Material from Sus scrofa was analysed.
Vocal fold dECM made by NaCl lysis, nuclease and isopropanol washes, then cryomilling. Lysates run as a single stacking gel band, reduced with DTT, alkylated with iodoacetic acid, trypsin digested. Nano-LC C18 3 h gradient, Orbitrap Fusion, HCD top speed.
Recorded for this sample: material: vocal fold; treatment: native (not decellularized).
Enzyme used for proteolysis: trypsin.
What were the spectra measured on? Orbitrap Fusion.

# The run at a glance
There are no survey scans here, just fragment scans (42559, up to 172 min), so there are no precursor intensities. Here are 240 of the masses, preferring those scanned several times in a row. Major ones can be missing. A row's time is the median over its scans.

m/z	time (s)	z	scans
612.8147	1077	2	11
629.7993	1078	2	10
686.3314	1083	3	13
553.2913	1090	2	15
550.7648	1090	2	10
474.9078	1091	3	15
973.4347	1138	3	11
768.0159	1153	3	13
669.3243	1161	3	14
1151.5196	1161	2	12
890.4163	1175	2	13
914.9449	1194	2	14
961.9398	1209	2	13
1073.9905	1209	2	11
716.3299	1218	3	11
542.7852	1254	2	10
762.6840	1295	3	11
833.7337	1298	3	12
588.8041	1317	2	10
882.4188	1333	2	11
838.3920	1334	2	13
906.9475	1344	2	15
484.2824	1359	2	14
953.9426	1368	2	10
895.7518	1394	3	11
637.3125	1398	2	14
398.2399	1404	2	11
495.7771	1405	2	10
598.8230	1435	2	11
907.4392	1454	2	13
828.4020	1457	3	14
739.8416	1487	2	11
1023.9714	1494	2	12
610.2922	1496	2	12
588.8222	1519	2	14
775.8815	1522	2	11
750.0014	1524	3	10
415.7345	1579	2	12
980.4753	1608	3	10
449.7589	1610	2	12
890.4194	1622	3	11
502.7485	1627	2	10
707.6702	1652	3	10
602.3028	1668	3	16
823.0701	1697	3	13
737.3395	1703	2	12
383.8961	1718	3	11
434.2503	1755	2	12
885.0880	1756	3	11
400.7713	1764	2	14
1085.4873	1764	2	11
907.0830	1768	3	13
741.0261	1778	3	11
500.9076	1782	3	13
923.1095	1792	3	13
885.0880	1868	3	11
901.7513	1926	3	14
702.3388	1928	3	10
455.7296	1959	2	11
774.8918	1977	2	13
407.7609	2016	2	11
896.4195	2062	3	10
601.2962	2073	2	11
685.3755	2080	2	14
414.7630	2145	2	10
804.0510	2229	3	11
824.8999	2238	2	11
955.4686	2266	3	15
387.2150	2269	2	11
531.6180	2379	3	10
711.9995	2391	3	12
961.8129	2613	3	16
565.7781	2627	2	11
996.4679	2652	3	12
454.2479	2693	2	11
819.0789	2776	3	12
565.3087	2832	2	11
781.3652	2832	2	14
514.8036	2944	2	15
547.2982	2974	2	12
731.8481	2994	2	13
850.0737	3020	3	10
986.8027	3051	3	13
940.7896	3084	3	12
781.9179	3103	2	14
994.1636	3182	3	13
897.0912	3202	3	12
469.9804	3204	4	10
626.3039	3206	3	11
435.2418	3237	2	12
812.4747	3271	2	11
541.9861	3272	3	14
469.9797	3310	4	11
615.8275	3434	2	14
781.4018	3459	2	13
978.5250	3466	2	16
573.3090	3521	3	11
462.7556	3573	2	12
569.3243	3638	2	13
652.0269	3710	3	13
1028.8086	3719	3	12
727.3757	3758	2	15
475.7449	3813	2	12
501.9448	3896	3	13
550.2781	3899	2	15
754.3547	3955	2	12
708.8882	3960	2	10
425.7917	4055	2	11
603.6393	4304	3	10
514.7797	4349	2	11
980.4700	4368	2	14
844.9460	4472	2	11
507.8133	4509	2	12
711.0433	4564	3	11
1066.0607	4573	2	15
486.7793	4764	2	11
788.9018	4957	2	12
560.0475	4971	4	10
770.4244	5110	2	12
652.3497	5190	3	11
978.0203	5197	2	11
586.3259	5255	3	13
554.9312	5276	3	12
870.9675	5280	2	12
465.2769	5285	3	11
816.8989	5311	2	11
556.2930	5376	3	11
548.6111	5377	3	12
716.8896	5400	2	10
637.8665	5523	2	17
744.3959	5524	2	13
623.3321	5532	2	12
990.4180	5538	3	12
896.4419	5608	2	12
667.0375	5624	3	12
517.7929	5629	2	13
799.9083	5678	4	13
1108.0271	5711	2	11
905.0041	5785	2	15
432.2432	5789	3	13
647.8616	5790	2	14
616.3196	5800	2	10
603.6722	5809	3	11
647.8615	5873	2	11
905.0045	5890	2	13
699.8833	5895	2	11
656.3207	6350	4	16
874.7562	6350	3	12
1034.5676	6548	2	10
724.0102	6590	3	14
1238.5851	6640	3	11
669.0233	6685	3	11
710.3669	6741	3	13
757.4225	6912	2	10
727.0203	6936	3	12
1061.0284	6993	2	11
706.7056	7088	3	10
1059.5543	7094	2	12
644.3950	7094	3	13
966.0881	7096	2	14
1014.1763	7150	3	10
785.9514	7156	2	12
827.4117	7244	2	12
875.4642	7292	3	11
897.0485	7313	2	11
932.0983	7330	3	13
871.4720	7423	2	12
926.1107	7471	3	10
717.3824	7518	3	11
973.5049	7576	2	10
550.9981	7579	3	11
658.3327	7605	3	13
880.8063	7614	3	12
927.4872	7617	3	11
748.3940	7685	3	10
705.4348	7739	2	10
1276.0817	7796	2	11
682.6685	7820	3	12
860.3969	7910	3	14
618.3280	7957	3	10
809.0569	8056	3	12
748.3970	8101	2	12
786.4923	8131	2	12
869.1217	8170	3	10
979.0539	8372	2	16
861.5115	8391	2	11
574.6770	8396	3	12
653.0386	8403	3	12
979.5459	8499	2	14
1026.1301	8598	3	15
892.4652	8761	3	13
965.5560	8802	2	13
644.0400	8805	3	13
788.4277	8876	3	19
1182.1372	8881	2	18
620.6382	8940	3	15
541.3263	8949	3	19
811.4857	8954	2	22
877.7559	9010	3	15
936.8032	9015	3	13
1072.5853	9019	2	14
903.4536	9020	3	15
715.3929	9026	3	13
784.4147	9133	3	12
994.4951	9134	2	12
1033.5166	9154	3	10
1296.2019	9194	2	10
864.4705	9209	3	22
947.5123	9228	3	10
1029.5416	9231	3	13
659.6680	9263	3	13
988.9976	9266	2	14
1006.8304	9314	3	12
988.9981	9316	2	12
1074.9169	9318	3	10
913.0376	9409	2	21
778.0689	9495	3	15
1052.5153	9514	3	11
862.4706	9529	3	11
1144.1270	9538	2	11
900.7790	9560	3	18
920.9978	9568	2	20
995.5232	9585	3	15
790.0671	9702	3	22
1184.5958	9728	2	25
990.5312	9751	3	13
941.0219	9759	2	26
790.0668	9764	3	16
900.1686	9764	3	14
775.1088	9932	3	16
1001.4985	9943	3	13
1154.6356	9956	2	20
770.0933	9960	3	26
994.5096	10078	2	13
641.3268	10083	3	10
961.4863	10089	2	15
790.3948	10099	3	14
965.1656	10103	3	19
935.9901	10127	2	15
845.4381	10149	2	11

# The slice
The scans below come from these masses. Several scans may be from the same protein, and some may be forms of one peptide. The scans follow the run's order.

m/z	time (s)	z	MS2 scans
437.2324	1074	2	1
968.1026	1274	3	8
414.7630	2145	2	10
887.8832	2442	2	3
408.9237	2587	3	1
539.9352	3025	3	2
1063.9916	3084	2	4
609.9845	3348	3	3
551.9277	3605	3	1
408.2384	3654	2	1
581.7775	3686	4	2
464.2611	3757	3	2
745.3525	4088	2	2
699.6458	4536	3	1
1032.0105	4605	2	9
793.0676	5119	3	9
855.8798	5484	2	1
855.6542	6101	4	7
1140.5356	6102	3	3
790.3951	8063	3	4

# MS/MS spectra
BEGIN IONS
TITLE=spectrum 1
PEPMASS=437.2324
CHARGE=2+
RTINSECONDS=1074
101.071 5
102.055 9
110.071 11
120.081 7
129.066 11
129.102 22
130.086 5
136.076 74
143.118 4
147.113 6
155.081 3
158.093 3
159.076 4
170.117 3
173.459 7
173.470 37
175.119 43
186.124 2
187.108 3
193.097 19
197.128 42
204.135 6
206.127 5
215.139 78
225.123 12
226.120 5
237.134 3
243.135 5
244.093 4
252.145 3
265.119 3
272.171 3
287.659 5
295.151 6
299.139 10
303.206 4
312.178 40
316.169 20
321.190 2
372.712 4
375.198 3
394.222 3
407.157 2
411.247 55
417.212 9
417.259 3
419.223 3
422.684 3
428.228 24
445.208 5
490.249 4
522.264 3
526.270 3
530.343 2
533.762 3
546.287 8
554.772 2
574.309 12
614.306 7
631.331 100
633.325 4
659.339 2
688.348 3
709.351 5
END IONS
Assignment: EIGYVHR [99%]
Marked peaks:
ion	m/z
a1	102.055
immonium H	110.071
immonium Y	136.076
y1-NH3	158.093
y1	175.119
a2	215.139
b2-H2O	225.123
int(VH)	237.134
b2	243.135
y4(2+)	287.659
y2-NH3	295.151
y2	312.178
y5(2+)	316.169
y6(2+)	372.712
y3-NH3	394.222
y3	411.247
parent-H2O(2+)	428.228
b4-H2O	445.208
y4	574.309
y5-NH3	614.306
y5	631.331

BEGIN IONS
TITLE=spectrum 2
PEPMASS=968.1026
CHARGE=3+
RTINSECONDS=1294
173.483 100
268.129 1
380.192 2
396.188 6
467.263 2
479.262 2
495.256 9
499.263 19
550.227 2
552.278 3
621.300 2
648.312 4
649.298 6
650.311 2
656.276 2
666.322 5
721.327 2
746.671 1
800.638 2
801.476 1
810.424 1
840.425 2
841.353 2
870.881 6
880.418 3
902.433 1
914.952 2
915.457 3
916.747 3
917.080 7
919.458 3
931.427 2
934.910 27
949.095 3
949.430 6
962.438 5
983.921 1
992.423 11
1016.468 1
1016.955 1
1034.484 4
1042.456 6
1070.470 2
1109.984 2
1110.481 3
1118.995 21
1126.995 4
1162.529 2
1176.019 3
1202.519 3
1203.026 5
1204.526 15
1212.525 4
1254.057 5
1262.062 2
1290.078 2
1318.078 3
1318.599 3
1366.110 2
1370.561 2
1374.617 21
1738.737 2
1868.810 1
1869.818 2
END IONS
Assignment: no peptide assigned

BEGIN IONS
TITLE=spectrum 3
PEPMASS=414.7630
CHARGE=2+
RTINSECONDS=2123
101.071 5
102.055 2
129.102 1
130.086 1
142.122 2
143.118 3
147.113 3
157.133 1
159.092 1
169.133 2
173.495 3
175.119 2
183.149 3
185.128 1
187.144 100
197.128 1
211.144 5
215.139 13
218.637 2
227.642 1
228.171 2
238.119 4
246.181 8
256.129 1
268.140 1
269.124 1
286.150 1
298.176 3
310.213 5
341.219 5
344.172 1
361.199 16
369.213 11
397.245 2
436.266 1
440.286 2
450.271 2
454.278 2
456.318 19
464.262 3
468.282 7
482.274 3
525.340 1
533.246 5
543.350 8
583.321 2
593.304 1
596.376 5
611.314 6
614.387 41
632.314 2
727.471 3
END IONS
Assignment: TLASPLVK [99%]
Marked peaks:
ion	m/z
y1-H2O	129.102
y1-NH3	130.086
y1	147.113
int(LA-CO)	157.133
int(PL-CO)	183.149
int(LA)	185.128
a2	187.144
b2-H2O	197.128
int(PL)	211.144
b2	215.139
y2-H2O	228.171
int(ASP-H2O)	238.119
y2	246.181
int(ASP)	256.129
int(SPL)	298.176
int(PLV)	310.213
int(LASP)	369.213
int(SPLV)	397.245
y4	456.318
y5-H2O	525.340
y5	543.350
y6-H2O	596.376
y6	614.387
y7	727.471

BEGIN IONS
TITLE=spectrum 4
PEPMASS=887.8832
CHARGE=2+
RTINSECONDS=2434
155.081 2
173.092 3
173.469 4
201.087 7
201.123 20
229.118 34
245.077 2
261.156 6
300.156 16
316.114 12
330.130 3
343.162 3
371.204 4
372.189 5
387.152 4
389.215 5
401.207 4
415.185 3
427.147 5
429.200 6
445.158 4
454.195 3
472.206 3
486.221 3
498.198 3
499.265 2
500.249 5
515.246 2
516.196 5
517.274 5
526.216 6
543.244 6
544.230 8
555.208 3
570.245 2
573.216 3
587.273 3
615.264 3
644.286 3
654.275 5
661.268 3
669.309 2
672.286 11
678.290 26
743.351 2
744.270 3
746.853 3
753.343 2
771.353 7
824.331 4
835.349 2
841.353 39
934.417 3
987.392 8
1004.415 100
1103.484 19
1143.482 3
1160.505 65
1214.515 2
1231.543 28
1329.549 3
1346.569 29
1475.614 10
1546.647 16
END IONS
Assignment: VEAEDAGVYYC[+58.0055]QQNK [99%]
Marked peaks:
ion	m/z
int(EA-CO)	173.092
int(EA)	201.087
a2	201.123
b2	229.118
int(ED)	245.077
y2	261.156
b3	300.156
int(AED)	316.114
int(EAE)	330.130
int(DAGV)	343.162
y3-H2O	371.204
y3-NH3	372.189
int(AEDA)	387.152
y3	389.215
a4	401.207
b4	429.200
int(EAED)	445.158
y4-H2O	499.265
y4-NH3	500.249
y4	517.274
b5-H2O	526.216
b5	544.230
b6	615.264
a7	644.286
b7-H2O	654.275
y5-NH3	661.268
b7	672.286
y5	678.290
b8-H2O	753.343
b8	771.353
y6-NH3	824.331
y6	841.353
b9	934.417
y7-NH3	987.392
y7	1004.415
y8	1103.484
y9-NH3	1143.482
y9	1160.505
y10-NH3	1214.515
y10	1231.543
y11-NH3	1329.549
y11	1346.569
y12	1475.614
y13	1546.647

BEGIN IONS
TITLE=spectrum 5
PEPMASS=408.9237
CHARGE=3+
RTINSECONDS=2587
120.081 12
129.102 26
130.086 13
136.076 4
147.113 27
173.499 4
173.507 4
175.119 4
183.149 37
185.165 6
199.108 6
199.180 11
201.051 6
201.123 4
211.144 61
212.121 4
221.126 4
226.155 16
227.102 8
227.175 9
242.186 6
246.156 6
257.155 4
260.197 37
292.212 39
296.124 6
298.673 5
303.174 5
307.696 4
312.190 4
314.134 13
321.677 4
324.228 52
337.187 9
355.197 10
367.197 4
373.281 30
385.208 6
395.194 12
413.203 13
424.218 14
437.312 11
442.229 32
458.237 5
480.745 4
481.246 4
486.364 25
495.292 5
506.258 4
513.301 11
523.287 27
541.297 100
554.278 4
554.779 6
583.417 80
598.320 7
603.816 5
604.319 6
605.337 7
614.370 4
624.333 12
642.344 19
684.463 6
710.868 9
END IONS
Assignment: KPESVTPLILK [99%]
Marked peaks:
ion	m/z
y1-H2O	129.102
y1-NH3	130.086
y1	147.113
int(PL-CO)	183.149
int(TP)	199.108
int(LI-CO)	199.180
int(VT)	201.123
int(PL)	211.144
b2	226.155
int(PE)	227.102
int(LI)	227.175
y2-H2O	242.186
y2	260.197
y5(2+)	292.212
int(PES-H2O)	296.124
int(TPL)	312.190
int(PES)	314.134
b6(2+)	321.677
int(PLI)	324.228
b3-H2O	337.187
b3	355.197
y3	373.281
int(SVTP)	385.208
int(PESV)	413.203
b4-H2O	424.218
int(PLIL)	437.312
b4	442.229
y4	486.364
a5	513.301
b5-H2O	523.287
b5	541.297
y5	583.417
b6-H2O	624.333
b6	642.344
y6	684.463

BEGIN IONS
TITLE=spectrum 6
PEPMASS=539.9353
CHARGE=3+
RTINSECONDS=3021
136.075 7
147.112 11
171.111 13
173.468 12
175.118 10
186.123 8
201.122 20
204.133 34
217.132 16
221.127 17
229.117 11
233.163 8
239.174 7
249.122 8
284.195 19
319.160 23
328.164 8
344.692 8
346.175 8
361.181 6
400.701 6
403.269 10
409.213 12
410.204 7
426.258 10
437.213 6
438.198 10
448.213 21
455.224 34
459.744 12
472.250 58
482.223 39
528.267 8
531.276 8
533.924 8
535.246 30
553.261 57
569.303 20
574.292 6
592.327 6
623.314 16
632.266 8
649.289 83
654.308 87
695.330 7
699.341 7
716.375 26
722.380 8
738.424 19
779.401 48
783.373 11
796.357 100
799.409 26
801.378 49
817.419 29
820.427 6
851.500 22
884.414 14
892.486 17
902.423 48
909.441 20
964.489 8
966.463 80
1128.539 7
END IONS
Assignment: KTNQPFTFTAYDGK [99%]
Marked peaks:
ion	m/z
immonium Y	136.075
y1	147.112
y2-H2O	186.123
y2	204.133
int(FT-CO)	221.127
int(FT)	249.122
y3	319.160
int(PFT-H2O)	328.164
int(PFT)	346.175
b7-NH3(2+)	400.701
b7(2+)	409.213
b4-NH3	455.224
b4	472.250
y4	482.223
y5-H2O	535.246
y5	553.261
b5	569.303
y6	654.308
b6-NH3	699.341
b6	716.375
y7-H2O	783.373
b7-H2O	799.409
y7	801.378
b7	817.419
y8-H2O	884.414
y8	902.423
b8	964.489
y10-H2O	1128.539

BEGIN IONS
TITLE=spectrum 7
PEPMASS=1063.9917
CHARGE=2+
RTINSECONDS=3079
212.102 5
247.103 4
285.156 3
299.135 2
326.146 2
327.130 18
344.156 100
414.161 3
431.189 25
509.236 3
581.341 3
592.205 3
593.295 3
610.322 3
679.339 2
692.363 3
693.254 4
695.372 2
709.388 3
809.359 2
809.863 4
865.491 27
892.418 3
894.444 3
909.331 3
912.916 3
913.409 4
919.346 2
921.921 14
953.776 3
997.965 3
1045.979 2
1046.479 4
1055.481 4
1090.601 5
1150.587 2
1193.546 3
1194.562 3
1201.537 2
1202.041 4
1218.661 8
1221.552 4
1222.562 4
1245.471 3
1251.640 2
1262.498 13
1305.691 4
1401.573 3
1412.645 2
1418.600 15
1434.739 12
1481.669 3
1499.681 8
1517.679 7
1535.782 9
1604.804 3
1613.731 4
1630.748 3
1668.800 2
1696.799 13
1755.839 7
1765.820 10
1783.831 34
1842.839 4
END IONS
Assignment: GLNPDIVRPQQSETC[+58.0055]SPGGN [99%]
Marked peaks:
ion	m/z
int(NP)	212.102
y3	247.103
b3	285.156
int(SPGG)	299.135
y4-H2O	326.146
y4-NH3	327.130
y4	344.156
y5-NH3	414.161
y5	431.189
int(PDIVR)	581.341
y6	592.205
b6-NH3	593.295
b6	610.322
b7-NH3	692.363
y7	693.254
b7	709.388
b8	865.491
b16(2+)	892.418
y9	909.331
y17-H2O(2+)	912.916
y17-NH3(2+)	913.409
y17(2+)	921.921
b19(2+)	997.965
parent-NH3(2+)	1055.481
b10	1090.601
b11	1218.661
y12-NH3	1245.471
y12	1262.498
b12	1305.691
y13-NH3	1401.573
y13	1418.600
b13	1434.739
y14	1517.679
b14	1535.782
y15-NH3	1613.731
y15	1630.748
a15	1668.800
b15	1696.799
a16	1755.839
b16-H2O	1765.820
b16	1783.831
y17	1842.839

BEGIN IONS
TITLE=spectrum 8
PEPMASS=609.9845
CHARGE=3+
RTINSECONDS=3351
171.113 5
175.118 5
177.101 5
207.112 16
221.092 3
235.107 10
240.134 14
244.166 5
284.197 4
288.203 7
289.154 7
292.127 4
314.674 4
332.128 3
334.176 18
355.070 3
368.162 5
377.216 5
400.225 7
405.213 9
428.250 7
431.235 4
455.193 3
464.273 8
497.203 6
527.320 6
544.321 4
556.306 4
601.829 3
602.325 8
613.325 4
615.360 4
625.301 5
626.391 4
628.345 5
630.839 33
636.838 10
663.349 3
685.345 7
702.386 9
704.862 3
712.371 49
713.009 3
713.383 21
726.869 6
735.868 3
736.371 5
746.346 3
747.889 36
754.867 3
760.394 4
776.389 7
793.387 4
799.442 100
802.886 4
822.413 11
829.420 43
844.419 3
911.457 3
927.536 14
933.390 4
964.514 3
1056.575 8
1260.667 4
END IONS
Assignment: GIYAYGFEKPSAIQQR [99%]
Marked peaks:
ion	m/z
b2	171.113
y1	175.118
int(YA-CO)	207.112
int(YG)	221.092
int(YA)	235.107
int(AYG)	292.127
b3	334.176
int(YGF)	368.162
a4	377.216
y7(2+)	400.225
b4	405.213
y3	431.235
int(YAYG)	455.193
y8(2+)	464.273
int(YGFE)	497.203
y4	544.321
y10(2+)	602.325
y5	615.360
b6	625.301
y11(2+)	630.839
y6	702.386
y12(2+)	712.371
y13(2+)	747.889
b14-NH3(2+)	754.867
y7	799.442
y14(2+)	829.420
y8	927.536
y9	1056.575
y11	1260.667

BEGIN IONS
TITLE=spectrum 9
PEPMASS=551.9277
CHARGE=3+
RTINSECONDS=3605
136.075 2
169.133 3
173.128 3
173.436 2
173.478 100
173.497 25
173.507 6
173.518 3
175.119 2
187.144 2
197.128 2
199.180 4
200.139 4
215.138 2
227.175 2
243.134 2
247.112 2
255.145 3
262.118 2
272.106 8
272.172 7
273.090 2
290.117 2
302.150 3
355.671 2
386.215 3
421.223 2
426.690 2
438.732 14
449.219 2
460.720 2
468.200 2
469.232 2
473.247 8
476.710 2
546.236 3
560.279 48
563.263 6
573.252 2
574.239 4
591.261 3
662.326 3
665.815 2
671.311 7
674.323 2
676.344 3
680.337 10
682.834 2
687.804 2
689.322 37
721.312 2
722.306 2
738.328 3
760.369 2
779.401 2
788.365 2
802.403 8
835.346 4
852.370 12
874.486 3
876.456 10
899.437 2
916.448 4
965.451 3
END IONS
Assignment: C[+58.0055]KPGFFNLESSNPR [99%]
Marked peaks:
ion	m/z
y1	175.119
int(LE-CO)	215.138
int(LE)	243.134
y2-NH3	255.145
int(FN)	262.118
b2-H2O	272.106
y2	272.172
b2-NH3	273.090
b2	290.117
int(PGF)	302.150
y3	386.215
b7(2+)	426.690
int(PGFF)	449.219
y4	473.247
y5	560.279
a5	563.263
b5-H2O	573.252
b5-NH3	574.239
b5	591.261
y6-H2O	671.311
y12-NH3(2+)	674.323
int(PGFFNL)	676.344
y12(2+)	682.834
y6	689.322
b6	738.328
y7	802.403
b7-NH3	835.346
b7	852.370
y8	916.448
b8	965.451

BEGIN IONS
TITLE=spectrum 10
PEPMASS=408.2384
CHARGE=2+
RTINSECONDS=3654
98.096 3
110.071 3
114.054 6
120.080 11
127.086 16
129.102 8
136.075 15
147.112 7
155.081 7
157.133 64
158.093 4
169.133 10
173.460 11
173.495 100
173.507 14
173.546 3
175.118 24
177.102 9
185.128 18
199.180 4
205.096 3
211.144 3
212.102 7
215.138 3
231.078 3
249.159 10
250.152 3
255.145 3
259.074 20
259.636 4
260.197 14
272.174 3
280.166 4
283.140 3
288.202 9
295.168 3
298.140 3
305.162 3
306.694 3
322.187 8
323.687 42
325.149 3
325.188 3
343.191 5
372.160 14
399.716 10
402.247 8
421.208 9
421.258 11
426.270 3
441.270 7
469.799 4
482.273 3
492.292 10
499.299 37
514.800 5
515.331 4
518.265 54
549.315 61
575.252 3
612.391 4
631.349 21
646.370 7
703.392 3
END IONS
Assignment: AIIPC[+58.0055]IK [45%] or AILPC[+58.0055]IK [45%]
Marked peaks for the leading candidate:
ion	m/z
y1-H2O	129.102
y1	147.112
a2	157.133
b2	185.128
y4(2+)	259.636
y2	260.197
int(IPC[+58.0055])	372.160
y3	421.208
y4	518.265
y5	631.349

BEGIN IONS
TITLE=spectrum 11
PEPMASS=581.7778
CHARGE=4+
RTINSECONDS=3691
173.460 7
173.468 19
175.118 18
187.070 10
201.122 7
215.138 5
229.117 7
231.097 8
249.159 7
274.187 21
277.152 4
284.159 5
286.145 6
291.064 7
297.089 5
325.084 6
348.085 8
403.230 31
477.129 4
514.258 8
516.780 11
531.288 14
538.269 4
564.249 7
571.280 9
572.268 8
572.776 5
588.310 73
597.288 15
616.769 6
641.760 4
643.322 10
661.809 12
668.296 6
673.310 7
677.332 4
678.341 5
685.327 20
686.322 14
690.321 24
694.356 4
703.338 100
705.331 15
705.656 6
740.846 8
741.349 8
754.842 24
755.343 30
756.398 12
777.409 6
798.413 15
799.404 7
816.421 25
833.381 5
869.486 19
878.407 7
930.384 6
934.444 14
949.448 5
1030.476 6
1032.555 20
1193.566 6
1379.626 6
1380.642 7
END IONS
Assignment: VKDHYILYC[+58.0055]EGELDGQEVR [99%]
Marked peaks:
ion	m/z
y1	175.118
int(EG)	187.070
int(LD-CO)	201.122
int(LD)	229.117
y2	274.187
y5-NH3(2+)	286.145
int(C[+58.0055]E)	291.064
int(YC[+58.0055]-CO)	297.089
int(YC[+58.0055])	325.084
int(C[+58.0055]EG)	348.085
y3	403.230
int(C[+58.0055]EGE)	477.129
y4-NH3	514.258
b8(2+)	516.780
y4	531.288
y5-NH3	571.280
y5	588.310
b9(2+)	597.288
b5	643.322
b10(2+)	661.809
y6-H2O	685.327
y6-NH3	686.322
b11(2+)	690.321
y6	703.338
b12(2+)	754.842
b12(2+) isotope	755.343
b6	756.398
y7-H2O	798.413
y7-NH3	799.404
y7	816.421
b7	869.486
b8	1032.555
b9	1193.566
b11	1379.626

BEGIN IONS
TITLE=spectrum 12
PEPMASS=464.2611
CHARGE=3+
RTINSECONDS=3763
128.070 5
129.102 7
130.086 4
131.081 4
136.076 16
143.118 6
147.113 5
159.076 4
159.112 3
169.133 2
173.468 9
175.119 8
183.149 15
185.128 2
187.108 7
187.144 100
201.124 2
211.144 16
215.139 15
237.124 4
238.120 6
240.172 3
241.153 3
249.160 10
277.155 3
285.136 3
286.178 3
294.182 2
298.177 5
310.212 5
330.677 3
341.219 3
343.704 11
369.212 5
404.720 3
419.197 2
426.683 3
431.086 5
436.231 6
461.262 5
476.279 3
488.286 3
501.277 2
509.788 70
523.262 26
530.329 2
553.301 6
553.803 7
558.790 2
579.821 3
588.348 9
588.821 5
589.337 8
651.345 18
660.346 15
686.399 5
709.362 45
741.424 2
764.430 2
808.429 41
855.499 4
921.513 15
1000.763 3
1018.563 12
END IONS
Against scan 3, the neutral mass is about 562.25 Da heavier. The peaks in common include scan 3's b2. Shifted by that mass: scan 3's y1 to 709.362 (y5 here), y2 to 808.429 (y6 here), y4 to 1018.563 (y8 here).
Assignment: TLASPLVK[+58.0055]SFNR [75%] or another sequence or form [25%]
Marked peaks:
ion	m/z
int(AS-CO)	131.081
int(AS)	159.076
y1	175.119
int(PL-CO)	183.149
int(LA)	185.128
a2	187.144
int(PL)	211.144
b2	215.139
b3	286.178
int(SPL)	298.177
int(PLV)	310.212
int(LASP)	369.212
y6(2+)	404.720
y3-NH3	419.197
y3	436.231
y7(2+)	461.262
y8-NH3(2+)	501.277
y8(2+)	509.788
y4	523.262
y9(2+)	553.301
y9(2+) isotope	553.803
y10-H2O(2+)	579.821
y10(2+)	588.821
y5	709.362
y6	808.429
y7	921.513
y8	1018.563

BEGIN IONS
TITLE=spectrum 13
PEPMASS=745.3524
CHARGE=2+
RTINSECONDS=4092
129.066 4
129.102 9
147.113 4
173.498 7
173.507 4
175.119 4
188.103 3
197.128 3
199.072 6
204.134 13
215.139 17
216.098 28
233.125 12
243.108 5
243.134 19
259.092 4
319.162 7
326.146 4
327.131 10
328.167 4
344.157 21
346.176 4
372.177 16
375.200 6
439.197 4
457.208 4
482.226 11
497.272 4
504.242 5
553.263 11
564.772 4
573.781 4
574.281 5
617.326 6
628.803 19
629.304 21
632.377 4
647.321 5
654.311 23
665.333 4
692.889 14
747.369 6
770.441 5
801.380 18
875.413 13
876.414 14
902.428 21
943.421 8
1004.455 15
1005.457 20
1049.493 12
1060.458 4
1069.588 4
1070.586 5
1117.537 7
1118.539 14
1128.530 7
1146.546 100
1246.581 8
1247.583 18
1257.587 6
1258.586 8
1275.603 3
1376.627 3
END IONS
Relative to scan 6, this peptide measures about 128.09 Da lighter. The peaks in common include that scan's y1, y2, y3, y4, y5, y6, y7 and y8. Shifted by that mass: scan 6's b4 to 344.157 (b3 here).
Assignment: TNQPFTFTAYDGK [99%]
Marked peaks:
ion	m/z
y1-H2O	129.102
y1	147.113
a2	188.103
b2-NH3	199.072
y2	204.134
b2	216.098
int(NQ)	243.108
y3	319.162
b3-H2O	326.146
b3-NH3	327.131
int(PFT-H2O)	328.167
b3	344.157
int(PFT)	346.176
y4	482.226
y5	553.263
y10-H2O(2+)	564.772
y10(2+)	573.781
y10(2+) isotope	574.281
y11-H2O(2+)	628.803
y11-H2O(2+) isotope	629.304
y6	654.311
int(PFTFTA)	665.333
y7	801.380
y8	902.428
y9	1049.493
y10-H2O	1128.530
y10	1146.546
y11-NH3	1257.587
y11-NH3 isotope	1258.586
Looks chimeric with: IEELEEEIEAER (2+), giving y1 175.119, b2 243.134, b3 372.177, y3 375.200, y4 504.242, y5 617.326, y7 875.413, y8 1004.455, y9 1117.537, y10 1246.581

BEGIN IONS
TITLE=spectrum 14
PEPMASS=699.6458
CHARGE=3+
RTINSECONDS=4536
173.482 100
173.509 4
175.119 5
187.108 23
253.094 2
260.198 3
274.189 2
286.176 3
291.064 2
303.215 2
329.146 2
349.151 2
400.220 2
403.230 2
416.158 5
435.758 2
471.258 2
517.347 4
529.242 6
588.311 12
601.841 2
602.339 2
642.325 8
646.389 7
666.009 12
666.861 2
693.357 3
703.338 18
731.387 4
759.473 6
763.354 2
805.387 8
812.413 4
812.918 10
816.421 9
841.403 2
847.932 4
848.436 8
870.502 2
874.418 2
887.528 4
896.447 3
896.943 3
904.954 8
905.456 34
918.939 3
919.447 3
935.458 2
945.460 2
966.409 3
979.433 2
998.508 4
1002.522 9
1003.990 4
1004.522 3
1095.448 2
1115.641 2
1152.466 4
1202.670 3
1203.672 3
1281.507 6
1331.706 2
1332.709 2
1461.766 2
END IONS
Against scan 11, this peptide measures about 227.17 Da lighter. Recurring here: scan 11's y1, y2, y3, y5, y6 and y7. Moved by the same mass: that scan's b5 to 416.158 (b3 here), b6 to 529.242 (b4 here), b7 to 642.325 (b5 here), b8 to 805.387 (b6 here), b9 to 966.409 (b7 here).
Assignment: DHYILYC[+58.0055]EGELDGQEVR [99%]
Marked peaks:
ion	m/z
y1	175.119
b2	253.094
y2	274.189
y3	403.230
b3	416.158
b4	529.242
y5	588.311
b5	642.325
y6	703.338
b6	805.387
y7	816.421
y8	945.460
b7	966.409
b8	1095.448
b9	1152.466
b10	1281.507

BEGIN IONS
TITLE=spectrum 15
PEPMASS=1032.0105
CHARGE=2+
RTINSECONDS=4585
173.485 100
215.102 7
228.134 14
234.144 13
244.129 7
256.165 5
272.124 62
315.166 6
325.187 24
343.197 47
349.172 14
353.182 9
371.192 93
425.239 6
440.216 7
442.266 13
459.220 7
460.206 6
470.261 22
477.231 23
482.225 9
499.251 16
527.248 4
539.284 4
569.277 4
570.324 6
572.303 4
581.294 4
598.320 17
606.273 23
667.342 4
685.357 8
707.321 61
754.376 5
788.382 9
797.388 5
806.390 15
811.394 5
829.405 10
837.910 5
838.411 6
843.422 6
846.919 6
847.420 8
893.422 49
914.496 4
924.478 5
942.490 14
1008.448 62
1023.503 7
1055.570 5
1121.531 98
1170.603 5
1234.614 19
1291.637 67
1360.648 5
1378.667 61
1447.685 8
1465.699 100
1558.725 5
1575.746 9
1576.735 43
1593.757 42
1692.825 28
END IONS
Assignment: VDGVVQSSGILDSVTEQDSK [99%]
Marked peaks:
ion	m/z
b2	215.102
int(VQ)	228.134
y2	234.144
a3	244.129
int(GVV)	256.165
b3	272.124
int(VQS)	315.166
a4	343.197
y3	349.172
b4-H2O	353.182
b4	371.192
a5	442.266
y4-H2O	459.220
y4-NH3	460.206
b5	470.261
y4	477.231
a6	570.324
b6-NH3	581.294
b6	598.320
y5	606.273
b7-H2O	667.342
b7	685.357
y6	707.321
b8-H2O	754.376
y7-H2O	788.382
y15(2+)	797.388
y7	806.390
b9-H2O	811.394
b9	829.405
y16-H2O(2+)	837.910
y16-NH3(2+)	838.411
y16(2+)	846.919
y16(2+) isotope	847.420
y8	893.422
a10	914.496
b10-H2O	924.478
b10	942.490
y9	1008.448
parent-NH3(2+)	1023.503
b11	1055.570
y10	1121.531
b12	1170.603
y11	1234.614
y12	1291.637
y13-H2O	1360.648
y13	1378.667
y14-H2O	1447.685
y14	1465.699
y15-H2O	1575.746
y15-NH3	1576.735
y15	1593.757
y16	1692.825

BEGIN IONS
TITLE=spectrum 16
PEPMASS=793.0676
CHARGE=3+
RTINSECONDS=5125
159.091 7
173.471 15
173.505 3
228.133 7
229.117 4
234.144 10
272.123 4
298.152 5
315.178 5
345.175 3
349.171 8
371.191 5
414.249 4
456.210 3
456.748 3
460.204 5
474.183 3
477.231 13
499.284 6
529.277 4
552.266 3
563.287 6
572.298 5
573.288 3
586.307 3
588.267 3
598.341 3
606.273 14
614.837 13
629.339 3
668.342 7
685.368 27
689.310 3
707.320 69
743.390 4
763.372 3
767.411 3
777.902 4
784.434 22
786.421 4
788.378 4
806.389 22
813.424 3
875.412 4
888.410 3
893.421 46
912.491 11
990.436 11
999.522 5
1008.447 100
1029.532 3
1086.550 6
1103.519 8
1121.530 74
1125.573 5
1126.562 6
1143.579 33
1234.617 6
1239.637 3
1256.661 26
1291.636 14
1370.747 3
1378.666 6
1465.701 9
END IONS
Compared with scan 15, the neutral mass is about 314.17 Da heavier. Recurring here: that scan's y7, y8, y9, y10, y11, y12, y13 and y14. Moved by the same mass: that scan's b2 to 529.277 (b4 here), b4 to 685.368 (b6 here), b5 to 784.434 (b7 here), b6 to 912.491 (b8 here), b7 to 999.522 (b9 here).
Assignment: WKVDGVVQSSGILDSVTEQDSK [99%]
Marked peaks:
ion	m/z
immonium W	159.091
int(VQ)	228.133
int(LD)	229.117
y2	234.144
int(VDG)	272.123
b2-NH3	298.152
b2	315.178
int(SSGI)	345.175
y3	349.171
int(VDGV)	371.191
b3	414.249
b8(2+)	456.748
y4-NH3	460.204
int(TEQD)	474.183
y4	477.231
b4	529.277
y10-H2O(2+)	552.266
b11-H2O(2+)	563.287
b11(2+)	572.298
y5-H2O	588.267
y5	606.273
b6-NH3	668.342
b6	685.368
y6-H2O	689.310
y6	707.320
b7-NH3	767.411
b7	784.434
y7-H2O	788.378
y7	806.389
y8-H2O	875.412
y8	893.421
b8	912.491
y9-H2O	990.436
b9	999.522
y9	1008.447
b10	1086.550
y10-H2O	1103.519
y10	1121.530
b11-H2O	1125.573
b11-NH3	1126.562
b11	1143.579
y11	1234.617
b12-NH3	1239.637
b12	1256.661
y12	1291.636
y13	1378.666
y14	1465.701

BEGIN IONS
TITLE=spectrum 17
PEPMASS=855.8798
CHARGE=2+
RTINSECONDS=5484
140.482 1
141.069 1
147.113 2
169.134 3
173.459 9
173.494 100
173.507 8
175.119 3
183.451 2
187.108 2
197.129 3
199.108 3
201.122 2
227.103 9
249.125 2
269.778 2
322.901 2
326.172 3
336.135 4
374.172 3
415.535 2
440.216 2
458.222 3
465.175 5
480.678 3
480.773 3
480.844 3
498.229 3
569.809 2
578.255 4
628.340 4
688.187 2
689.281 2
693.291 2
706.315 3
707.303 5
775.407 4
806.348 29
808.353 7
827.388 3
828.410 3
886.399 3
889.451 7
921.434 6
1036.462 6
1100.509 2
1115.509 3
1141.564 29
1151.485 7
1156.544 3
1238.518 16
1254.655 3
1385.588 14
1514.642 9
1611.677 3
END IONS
Assignment: VPEFSDDLTELEC[+58.0055]R [99%]
Marked peaks:
ion	m/z
a2	169.134
y1	175.119
b2	197.129
b3	326.172
y2	336.135
int(PEF)	374.172
y3	465.175
y4	578.255
y5-H2O	689.281
y11(2+)	693.291
y5	707.303
y13(2+)	806.348
y6	808.353
y7	921.434
y8	1036.462
y9	1151.485
y10	1238.518
y11	1385.588
y12	1514.642
y13	1611.677

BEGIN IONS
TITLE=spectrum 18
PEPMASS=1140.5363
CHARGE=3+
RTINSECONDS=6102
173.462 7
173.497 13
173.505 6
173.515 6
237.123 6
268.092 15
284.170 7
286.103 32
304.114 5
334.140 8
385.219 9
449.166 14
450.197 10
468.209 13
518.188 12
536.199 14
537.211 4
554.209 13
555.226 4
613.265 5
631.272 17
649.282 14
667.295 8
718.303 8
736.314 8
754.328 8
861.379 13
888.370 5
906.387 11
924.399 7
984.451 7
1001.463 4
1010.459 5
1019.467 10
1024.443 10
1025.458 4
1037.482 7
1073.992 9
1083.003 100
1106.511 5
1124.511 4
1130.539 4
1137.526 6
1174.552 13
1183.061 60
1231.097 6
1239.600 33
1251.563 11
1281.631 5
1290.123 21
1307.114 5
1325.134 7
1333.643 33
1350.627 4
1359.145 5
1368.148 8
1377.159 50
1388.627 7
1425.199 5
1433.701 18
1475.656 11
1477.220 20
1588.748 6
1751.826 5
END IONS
Assignment: DSTYSLSSTLSLPTSQYLSHNLYSC[+58.0055]EVTHK [99%]
Marked peaks:
ion	m/z
y2	284.170
b3-H2O	286.103
b3	304.114
y3	385.219
b4-H2O	449.166
b5-H2O	536.199
b5	554.209
b6-H2O	649.282
b6	667.295
b7-H2O	736.314
b7	754.328
y7	861.379
b9-H2O	924.399
y8	1024.443
b10-H2O	1037.482
y18-H2O(2+)	1073.992
y18(2+)	1083.003
b11-H2O	1124.511
y19-H2O(2+)	1130.539
y9	1137.526
y20-NH3(2+)	1174.552
y20(2+)	1183.061
y21-NH3(2+)	1231.097
y21(2+)	1239.600
y10	1251.563
y22(2+)	1290.123
y23-NH3(2+)	1325.134
y23(2+)	1333.643
y24-H2O(2+)	1368.148
y24(2+)	1377.159
y11	1388.627
y25-NH3(2+)	1425.199
y25(2+)	1433.701
y12	1475.656
y26(2+)	1477.220
y13	1588.748

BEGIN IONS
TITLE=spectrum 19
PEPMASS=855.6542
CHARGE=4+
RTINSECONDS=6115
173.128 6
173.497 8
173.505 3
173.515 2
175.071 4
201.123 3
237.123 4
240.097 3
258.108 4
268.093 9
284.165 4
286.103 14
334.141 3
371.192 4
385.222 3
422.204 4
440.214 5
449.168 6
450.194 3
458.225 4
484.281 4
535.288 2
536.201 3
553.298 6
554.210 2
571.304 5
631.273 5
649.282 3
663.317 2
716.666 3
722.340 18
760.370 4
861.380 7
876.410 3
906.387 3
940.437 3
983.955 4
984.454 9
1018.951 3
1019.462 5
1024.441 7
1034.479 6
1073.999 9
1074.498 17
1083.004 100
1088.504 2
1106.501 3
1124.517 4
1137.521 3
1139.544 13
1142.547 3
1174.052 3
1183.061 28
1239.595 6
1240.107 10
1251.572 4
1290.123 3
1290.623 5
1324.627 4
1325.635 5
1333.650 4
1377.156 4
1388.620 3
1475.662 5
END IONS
The same neutral mass as scan 18, at another charge and at about the same time. Recurring here: scan 18's y11, y12, y18(2+), y20(2+), y21(2+), y22(2+), y23(2+) and y24(2+).
Assignment: DSTYSLSSTLSLPTSQYLSHNLYSC[+58.0055]EVTHK [99%]
Marked peaks:
ion	m/z
int(SL-CO)	173.128
a2	175.071
int(SL)	201.123
b3-H2O	286.103
y3	385.222
b4-H2O	449.168
y4	484.281
b5-H2O	536.201
b5	554.210
b6-H2O	649.282
y18(3+)	722.340
y7	861.380
y14(2+)	876.410
y15(2+)	940.437
y16(2+)	983.955
y16(2+) isotope	984.454
y8	1024.441
y17(2+)	1034.479
y18-H2O(2+)	1073.999
y18-NH3(2+)	1074.498
y18(2+)	1083.004
b11-H2O	1124.517
y9	1137.521
y19(2+)	1139.544
y20-H2O(2+)	1174.052
y20(2+)	1183.061
y21(2+)	1239.595
y21(2+) isotope	1240.107
y10	1251.572
y22(2+)	1290.123
y22(2+) isotope	1290.623
y23-H2O(2+)	1324.627
y23(2+)	1333.650
y24(2+)	1377.156
y11	1388.620
y12	1475.662

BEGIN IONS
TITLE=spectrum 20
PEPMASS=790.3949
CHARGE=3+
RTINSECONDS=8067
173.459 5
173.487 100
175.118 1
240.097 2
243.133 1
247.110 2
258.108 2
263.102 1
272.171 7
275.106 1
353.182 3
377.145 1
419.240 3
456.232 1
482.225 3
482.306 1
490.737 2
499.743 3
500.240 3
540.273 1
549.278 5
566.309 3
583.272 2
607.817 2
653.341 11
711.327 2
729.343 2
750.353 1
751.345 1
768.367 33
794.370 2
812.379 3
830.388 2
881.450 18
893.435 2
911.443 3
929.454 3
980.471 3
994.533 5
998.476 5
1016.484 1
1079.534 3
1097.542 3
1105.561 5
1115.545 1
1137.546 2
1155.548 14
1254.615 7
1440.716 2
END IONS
Assignment: EQLETQTVSVVC[+58.0055]LLN[+0.9840]SFFPR [99%]
Marked peaks:
ion	m/z
y1	175.118
b2-H2O	240.097
int(LE)	243.133
int(C[+58.0055]L-CO)	247.110
b2	258.108
y2	272.171
int(C[+58.0055]L)	275.106
b3-H2O	353.182
y3	419.240
b4-H2O	482.225
y4-NH3	549.278
y4	566.309
b5-H2O	583.272
y5	653.341
b6-H2O	711.327
b6	729.343
y6-H2O	750.353
y6-NH3	751.345
y6	768.367
b7-H2O	812.379
b7	830.388
y7	881.450
b8-H2O	911.443
b8	929.454
y8	994.533
b9-H2O	998.476
b9	1016.484
b10-H2O	1097.542
b10	1115.545
y9-H2O	1137.546
y9	1155.548
y10	1254.615
y12	1440.716

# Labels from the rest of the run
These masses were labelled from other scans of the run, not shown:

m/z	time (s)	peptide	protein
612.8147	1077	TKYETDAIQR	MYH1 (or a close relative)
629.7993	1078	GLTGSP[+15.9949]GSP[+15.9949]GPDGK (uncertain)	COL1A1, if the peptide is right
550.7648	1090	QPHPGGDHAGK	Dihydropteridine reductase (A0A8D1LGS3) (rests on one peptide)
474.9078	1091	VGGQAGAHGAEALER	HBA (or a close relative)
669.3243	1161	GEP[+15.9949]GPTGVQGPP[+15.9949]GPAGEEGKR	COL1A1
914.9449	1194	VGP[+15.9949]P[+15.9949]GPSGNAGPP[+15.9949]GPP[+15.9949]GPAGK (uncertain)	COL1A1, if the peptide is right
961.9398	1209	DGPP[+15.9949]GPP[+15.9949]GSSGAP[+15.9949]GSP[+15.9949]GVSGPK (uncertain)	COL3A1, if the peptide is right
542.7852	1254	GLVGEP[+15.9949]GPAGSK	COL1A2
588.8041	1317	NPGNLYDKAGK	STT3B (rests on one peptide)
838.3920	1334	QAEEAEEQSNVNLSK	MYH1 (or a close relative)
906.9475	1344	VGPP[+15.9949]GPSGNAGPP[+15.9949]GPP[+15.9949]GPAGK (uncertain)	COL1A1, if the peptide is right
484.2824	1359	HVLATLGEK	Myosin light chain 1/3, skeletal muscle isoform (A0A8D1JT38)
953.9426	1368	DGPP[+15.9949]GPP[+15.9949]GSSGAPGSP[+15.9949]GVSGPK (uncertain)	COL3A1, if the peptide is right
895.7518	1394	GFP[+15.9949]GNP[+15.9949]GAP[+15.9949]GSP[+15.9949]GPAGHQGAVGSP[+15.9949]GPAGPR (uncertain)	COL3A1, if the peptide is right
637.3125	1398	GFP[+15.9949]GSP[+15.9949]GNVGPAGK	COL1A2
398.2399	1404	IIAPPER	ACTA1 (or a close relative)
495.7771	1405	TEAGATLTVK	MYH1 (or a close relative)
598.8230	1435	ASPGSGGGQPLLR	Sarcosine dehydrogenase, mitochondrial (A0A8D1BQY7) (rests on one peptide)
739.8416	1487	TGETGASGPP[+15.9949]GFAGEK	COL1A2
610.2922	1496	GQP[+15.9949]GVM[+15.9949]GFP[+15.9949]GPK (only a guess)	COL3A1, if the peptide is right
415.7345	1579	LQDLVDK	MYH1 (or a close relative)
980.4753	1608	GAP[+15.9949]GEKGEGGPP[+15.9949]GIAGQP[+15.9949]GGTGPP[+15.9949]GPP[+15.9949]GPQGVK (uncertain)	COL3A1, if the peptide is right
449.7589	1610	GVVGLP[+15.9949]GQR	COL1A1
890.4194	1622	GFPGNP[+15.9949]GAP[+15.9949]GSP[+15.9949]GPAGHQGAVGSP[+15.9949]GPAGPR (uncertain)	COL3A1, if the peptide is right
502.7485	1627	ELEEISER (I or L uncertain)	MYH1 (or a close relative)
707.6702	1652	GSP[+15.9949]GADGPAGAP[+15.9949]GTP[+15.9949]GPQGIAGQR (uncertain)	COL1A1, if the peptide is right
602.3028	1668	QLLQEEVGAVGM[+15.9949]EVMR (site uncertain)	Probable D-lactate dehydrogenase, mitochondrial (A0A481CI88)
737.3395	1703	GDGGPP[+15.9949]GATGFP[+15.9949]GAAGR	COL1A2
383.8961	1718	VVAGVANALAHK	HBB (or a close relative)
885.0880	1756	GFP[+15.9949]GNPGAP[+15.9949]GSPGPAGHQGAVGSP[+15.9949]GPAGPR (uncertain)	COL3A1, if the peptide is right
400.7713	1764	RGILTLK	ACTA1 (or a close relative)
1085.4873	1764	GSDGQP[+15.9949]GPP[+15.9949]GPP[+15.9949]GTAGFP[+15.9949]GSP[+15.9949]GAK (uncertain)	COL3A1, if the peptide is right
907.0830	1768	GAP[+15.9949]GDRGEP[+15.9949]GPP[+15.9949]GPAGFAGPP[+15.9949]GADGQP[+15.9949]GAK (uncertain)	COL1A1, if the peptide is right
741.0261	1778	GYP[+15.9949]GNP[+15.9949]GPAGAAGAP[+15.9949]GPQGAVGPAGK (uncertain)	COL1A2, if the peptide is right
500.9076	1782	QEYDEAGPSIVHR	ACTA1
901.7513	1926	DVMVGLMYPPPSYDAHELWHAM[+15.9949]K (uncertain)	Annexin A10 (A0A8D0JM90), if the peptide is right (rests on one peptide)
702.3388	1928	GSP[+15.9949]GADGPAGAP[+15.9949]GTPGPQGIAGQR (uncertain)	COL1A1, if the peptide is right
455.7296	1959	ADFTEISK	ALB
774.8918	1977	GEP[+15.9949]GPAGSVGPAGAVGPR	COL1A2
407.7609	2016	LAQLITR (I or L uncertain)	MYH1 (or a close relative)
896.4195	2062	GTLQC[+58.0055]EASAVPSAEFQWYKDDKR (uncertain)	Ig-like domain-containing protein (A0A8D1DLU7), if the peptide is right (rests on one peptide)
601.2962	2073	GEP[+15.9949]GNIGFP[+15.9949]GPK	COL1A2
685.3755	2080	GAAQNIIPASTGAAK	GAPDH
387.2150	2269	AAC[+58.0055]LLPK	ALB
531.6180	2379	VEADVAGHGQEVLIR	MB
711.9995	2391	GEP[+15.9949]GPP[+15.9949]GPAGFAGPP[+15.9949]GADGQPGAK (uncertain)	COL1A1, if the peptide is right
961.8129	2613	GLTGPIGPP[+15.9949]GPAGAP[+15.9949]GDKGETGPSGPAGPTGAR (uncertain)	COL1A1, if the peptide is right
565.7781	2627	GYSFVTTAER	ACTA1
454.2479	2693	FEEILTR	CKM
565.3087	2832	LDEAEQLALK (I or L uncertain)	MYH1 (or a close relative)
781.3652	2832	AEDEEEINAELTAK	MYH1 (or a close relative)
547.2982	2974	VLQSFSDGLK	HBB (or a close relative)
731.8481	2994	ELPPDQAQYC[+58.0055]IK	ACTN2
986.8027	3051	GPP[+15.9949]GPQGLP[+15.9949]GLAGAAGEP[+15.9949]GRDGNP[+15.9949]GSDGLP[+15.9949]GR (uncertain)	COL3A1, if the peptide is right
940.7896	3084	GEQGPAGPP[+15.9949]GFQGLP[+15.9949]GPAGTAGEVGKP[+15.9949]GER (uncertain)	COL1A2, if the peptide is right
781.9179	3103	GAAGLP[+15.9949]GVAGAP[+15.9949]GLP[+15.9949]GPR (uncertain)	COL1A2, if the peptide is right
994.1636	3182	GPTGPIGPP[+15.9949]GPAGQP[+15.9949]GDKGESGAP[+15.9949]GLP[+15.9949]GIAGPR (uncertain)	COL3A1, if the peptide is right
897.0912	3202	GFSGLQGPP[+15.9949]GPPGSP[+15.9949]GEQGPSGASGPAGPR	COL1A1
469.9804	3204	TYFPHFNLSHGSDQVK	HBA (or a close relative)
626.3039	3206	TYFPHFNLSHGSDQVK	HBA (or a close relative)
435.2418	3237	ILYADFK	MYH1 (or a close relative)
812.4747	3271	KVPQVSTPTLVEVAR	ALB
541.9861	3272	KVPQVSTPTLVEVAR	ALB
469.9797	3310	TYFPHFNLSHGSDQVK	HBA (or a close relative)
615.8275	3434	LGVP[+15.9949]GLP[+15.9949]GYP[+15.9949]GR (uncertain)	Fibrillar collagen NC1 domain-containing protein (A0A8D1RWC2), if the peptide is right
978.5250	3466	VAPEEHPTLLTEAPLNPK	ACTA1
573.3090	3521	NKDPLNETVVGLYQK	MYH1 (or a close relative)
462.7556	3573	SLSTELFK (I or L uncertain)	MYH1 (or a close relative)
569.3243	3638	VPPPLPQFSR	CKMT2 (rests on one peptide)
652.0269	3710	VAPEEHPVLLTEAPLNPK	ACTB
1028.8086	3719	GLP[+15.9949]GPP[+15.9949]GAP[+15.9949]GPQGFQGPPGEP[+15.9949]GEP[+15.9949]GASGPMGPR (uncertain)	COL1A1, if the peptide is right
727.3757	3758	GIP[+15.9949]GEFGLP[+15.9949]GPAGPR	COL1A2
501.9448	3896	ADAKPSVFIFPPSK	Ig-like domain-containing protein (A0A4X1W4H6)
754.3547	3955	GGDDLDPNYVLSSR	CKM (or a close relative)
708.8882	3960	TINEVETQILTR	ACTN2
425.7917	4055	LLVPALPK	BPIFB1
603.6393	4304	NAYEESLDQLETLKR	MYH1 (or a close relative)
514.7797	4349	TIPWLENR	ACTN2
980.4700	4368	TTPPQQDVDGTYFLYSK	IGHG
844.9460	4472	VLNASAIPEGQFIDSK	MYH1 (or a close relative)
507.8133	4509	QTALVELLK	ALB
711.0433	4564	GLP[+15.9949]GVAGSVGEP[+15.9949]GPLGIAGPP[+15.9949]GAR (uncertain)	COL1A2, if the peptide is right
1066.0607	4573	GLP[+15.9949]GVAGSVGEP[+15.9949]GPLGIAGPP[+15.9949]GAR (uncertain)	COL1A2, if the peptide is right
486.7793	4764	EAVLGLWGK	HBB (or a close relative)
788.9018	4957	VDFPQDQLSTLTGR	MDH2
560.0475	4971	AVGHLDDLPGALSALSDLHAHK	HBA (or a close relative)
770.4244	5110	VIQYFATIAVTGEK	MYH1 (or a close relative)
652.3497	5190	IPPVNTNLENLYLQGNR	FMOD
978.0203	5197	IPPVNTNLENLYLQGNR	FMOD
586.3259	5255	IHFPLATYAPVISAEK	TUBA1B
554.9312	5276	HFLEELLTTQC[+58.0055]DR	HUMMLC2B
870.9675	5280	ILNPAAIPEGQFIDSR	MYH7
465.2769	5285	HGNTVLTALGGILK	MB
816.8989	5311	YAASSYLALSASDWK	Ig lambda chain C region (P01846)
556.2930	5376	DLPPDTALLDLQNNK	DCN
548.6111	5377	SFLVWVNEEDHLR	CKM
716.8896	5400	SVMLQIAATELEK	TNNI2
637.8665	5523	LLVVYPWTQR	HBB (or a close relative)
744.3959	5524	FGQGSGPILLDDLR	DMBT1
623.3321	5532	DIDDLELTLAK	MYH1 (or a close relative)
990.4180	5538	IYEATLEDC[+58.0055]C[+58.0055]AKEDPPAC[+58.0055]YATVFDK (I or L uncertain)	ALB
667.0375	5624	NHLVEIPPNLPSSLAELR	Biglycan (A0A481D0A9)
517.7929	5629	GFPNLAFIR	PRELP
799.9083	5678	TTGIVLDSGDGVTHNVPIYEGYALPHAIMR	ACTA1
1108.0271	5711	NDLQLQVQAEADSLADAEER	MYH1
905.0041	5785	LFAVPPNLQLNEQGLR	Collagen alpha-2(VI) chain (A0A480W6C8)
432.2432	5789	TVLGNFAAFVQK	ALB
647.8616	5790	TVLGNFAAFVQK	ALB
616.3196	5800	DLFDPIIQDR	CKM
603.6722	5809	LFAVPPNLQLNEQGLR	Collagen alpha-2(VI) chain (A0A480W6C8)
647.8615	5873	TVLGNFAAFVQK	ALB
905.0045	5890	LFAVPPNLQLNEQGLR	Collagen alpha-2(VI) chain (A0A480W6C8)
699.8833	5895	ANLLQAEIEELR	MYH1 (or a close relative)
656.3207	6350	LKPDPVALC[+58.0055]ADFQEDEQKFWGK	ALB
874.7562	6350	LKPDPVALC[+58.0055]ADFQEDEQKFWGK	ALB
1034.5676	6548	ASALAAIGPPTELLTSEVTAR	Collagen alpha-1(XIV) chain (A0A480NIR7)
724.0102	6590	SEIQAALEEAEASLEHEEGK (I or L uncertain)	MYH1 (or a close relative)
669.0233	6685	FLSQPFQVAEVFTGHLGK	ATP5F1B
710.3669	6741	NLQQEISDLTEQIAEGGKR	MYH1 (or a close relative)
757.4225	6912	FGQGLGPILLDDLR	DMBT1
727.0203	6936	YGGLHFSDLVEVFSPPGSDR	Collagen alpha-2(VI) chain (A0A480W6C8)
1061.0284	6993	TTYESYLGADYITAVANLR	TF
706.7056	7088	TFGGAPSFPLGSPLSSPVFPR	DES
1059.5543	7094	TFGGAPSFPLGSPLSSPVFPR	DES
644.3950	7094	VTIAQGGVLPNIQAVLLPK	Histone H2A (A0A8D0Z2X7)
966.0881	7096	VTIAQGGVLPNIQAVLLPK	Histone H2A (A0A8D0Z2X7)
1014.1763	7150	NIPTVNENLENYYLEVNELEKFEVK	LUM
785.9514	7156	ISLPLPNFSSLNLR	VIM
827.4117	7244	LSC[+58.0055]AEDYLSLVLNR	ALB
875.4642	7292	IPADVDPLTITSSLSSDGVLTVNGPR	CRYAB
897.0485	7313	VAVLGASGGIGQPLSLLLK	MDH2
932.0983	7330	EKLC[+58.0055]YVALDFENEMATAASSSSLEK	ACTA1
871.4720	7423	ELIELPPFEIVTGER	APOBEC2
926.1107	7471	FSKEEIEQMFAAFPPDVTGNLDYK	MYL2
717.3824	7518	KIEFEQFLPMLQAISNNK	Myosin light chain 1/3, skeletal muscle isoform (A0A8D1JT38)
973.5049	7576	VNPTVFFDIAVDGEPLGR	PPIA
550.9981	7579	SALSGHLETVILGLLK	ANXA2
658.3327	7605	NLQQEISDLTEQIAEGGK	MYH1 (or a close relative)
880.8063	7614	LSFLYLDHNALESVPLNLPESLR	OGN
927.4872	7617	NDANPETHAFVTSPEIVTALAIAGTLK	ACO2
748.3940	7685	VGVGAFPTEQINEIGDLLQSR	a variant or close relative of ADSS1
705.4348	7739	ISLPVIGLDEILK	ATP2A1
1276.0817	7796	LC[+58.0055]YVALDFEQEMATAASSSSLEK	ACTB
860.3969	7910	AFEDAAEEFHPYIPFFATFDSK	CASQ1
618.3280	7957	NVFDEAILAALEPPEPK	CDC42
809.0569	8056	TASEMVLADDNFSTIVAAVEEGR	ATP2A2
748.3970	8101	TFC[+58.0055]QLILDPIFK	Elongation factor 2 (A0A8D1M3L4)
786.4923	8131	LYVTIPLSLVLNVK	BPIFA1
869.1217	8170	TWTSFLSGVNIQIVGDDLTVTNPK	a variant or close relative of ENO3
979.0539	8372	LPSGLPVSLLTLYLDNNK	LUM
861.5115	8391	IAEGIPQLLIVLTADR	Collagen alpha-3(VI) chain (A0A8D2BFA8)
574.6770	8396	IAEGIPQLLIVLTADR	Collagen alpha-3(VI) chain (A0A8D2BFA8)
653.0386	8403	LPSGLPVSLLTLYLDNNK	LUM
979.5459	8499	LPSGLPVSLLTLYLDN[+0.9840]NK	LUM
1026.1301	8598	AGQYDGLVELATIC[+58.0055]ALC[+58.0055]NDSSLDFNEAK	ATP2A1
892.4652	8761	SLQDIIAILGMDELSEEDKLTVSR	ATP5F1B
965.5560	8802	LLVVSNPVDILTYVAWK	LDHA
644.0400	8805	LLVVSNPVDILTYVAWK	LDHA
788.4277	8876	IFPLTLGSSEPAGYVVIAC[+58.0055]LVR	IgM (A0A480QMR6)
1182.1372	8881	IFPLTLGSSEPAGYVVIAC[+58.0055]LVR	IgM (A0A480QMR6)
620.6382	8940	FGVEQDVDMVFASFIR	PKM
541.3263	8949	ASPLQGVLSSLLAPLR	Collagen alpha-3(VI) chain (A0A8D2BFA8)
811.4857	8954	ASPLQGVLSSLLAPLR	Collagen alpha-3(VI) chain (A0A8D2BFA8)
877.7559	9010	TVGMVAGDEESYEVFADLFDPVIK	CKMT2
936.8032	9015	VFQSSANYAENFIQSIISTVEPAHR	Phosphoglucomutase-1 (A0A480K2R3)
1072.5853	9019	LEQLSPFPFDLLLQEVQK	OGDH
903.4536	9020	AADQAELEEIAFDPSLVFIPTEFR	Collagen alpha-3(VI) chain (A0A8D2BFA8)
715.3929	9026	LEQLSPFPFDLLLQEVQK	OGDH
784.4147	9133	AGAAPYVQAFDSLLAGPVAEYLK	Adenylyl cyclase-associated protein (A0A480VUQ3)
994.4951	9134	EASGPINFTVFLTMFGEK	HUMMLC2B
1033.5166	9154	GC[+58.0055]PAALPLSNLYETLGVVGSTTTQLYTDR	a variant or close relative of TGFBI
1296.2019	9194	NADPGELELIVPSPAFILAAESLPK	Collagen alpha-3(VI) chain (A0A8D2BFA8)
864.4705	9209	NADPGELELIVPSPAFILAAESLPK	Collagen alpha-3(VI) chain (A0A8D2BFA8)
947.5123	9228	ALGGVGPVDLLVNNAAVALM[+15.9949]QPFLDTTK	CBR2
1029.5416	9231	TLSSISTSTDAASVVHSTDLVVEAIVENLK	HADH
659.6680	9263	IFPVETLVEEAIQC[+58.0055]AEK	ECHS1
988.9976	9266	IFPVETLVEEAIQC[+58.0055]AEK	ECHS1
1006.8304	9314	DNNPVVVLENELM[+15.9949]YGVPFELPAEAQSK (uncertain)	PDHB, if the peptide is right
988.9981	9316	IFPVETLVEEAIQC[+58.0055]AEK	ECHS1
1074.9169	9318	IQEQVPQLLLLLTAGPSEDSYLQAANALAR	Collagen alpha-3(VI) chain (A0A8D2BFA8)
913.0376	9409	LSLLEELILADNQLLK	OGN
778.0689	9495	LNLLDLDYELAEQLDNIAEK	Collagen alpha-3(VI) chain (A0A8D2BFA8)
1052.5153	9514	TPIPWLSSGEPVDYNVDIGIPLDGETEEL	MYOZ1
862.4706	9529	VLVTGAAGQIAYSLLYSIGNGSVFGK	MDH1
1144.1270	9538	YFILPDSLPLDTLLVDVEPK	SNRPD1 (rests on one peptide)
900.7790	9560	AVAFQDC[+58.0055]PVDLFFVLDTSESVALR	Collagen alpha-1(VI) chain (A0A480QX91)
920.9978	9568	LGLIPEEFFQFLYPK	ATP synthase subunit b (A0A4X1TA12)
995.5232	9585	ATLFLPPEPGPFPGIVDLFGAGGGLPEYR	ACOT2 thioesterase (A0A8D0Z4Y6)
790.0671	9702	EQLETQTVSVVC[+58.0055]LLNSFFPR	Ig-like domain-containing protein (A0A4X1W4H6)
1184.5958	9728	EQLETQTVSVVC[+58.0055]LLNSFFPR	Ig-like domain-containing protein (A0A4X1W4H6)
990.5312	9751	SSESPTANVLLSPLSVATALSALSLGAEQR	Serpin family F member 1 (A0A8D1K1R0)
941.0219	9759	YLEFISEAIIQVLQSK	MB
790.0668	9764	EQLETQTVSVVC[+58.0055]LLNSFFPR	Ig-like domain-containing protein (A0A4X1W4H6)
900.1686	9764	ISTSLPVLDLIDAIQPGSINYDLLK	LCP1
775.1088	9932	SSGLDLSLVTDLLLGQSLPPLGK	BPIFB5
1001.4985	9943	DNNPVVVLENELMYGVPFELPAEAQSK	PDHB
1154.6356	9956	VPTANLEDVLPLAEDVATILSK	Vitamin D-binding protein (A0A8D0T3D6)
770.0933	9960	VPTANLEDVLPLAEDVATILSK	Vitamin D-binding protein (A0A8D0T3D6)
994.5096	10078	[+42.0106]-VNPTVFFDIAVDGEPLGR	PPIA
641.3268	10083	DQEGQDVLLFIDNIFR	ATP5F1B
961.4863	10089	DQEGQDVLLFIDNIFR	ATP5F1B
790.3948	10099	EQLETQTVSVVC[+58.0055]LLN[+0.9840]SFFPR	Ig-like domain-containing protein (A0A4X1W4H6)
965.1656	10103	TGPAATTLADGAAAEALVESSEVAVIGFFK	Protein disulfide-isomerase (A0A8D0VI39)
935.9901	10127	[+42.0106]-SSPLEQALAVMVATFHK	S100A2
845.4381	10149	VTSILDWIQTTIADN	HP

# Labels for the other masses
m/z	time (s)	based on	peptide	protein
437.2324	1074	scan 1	EIGYVHR	Histidine-rich glycoprotein (A0A8D1ISJ5)
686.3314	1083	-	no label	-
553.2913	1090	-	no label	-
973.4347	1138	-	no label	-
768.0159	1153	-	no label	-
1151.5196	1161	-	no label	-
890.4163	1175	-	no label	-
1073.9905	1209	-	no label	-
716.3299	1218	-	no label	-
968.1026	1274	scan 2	no label	-
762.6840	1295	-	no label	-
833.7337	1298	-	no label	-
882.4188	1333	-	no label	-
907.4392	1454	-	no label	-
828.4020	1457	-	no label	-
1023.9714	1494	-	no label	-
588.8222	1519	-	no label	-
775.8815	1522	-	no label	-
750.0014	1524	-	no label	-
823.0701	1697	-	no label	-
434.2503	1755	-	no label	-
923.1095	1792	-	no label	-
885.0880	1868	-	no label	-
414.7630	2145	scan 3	TLASPLVK	Ig-like domain-containing protein (A0A4X1W4H6)
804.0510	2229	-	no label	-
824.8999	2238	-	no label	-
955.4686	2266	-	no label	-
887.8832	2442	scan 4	VEAEDAGVYYC[+58.0055]QQNK	Ig-like domain-containing protein (A0A4X1W4H6)
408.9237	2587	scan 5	KPESVTPLILK	LCN1
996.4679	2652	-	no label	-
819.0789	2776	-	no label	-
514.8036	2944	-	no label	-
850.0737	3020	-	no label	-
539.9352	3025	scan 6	KTNQPFTFTAYDGK	LCN1
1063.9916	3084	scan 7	GLNPDIVRPQQSETC[+58.0055]SPGGN	LCN1
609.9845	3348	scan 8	GIYAYGFEKPSAIQQR	EIF4A2
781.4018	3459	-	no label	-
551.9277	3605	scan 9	C[+58.0055]KPGFFNLESSNPR	LAMC1
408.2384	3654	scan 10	AIIPC[+58.0055]IK (I or L uncertain)	EIF4A2
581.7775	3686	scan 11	VKDHYILYC[+58.0055]EGELDGQEVR	LCN1
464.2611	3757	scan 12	TLASPLVK[+58.0055]SFNR (uncertain)	Ig-like domain-containing protein (A0A4X1W4H6), if the peptide is right
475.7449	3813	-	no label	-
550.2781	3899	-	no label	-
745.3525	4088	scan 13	TNQPFTFTAYDGK	LCN1
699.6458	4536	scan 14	DHYILYC[+58.0055]EGELDGQEVR	LCN1
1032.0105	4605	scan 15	VDGVVQSSGILDSVTEQDSK	Ig-like domain-containing protein (A0A4X1W4H6)
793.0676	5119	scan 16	WKVDGVVQSSGILDSVTEQDSK	Ig-like domain-containing protein (A0A4X1W4H6)
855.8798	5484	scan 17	VPEFSDDLTELEC[+58.0055]R	Prostaglandin F2 receptor negative regulator (A0A8D1GPE4)
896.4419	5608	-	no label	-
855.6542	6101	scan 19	DSTYSLSSTLSLPTSQYLSHNLYSC[+58.0055]EVTHK	Ig-like domain-containing protein (A0A4X1W4H6)
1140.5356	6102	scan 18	DSTYSLSSTLSLPTSQYLSHNLYSC[+58.0055]EVTHK	Ig-like domain-containing protein (A0A4X1W4H6)
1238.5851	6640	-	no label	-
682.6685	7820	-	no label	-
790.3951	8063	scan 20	EQLETQTVSVVC[+58.0055]LLN[+0.9840]SFFPR	Ig-like domain-containing protein (A0A4X1W4H6)

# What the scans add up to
- Scans 3, 4, 15, 16, 18, 19 and 20: 6 peptides of Ig-like domain-containing protein (A0A4X1W4H6). These scans cover residues 102-116, 146-165 and 171-230 of its 239 residues. Scan 12 may belong here too.
- Scans 5, 6, 7, 11, 13 and 14: 6 peptides of Lipocalin-1 (LCN1, P53715). These scans cover residues 51-61, 89-102, 112-130 and 157-176 of its 176 residues.
- Scans 8 and 10: 2 peptides of RNA helicase (EIF4A2, A0A8D0P6U4). These scans cover residues 47-69 of its 448 residues.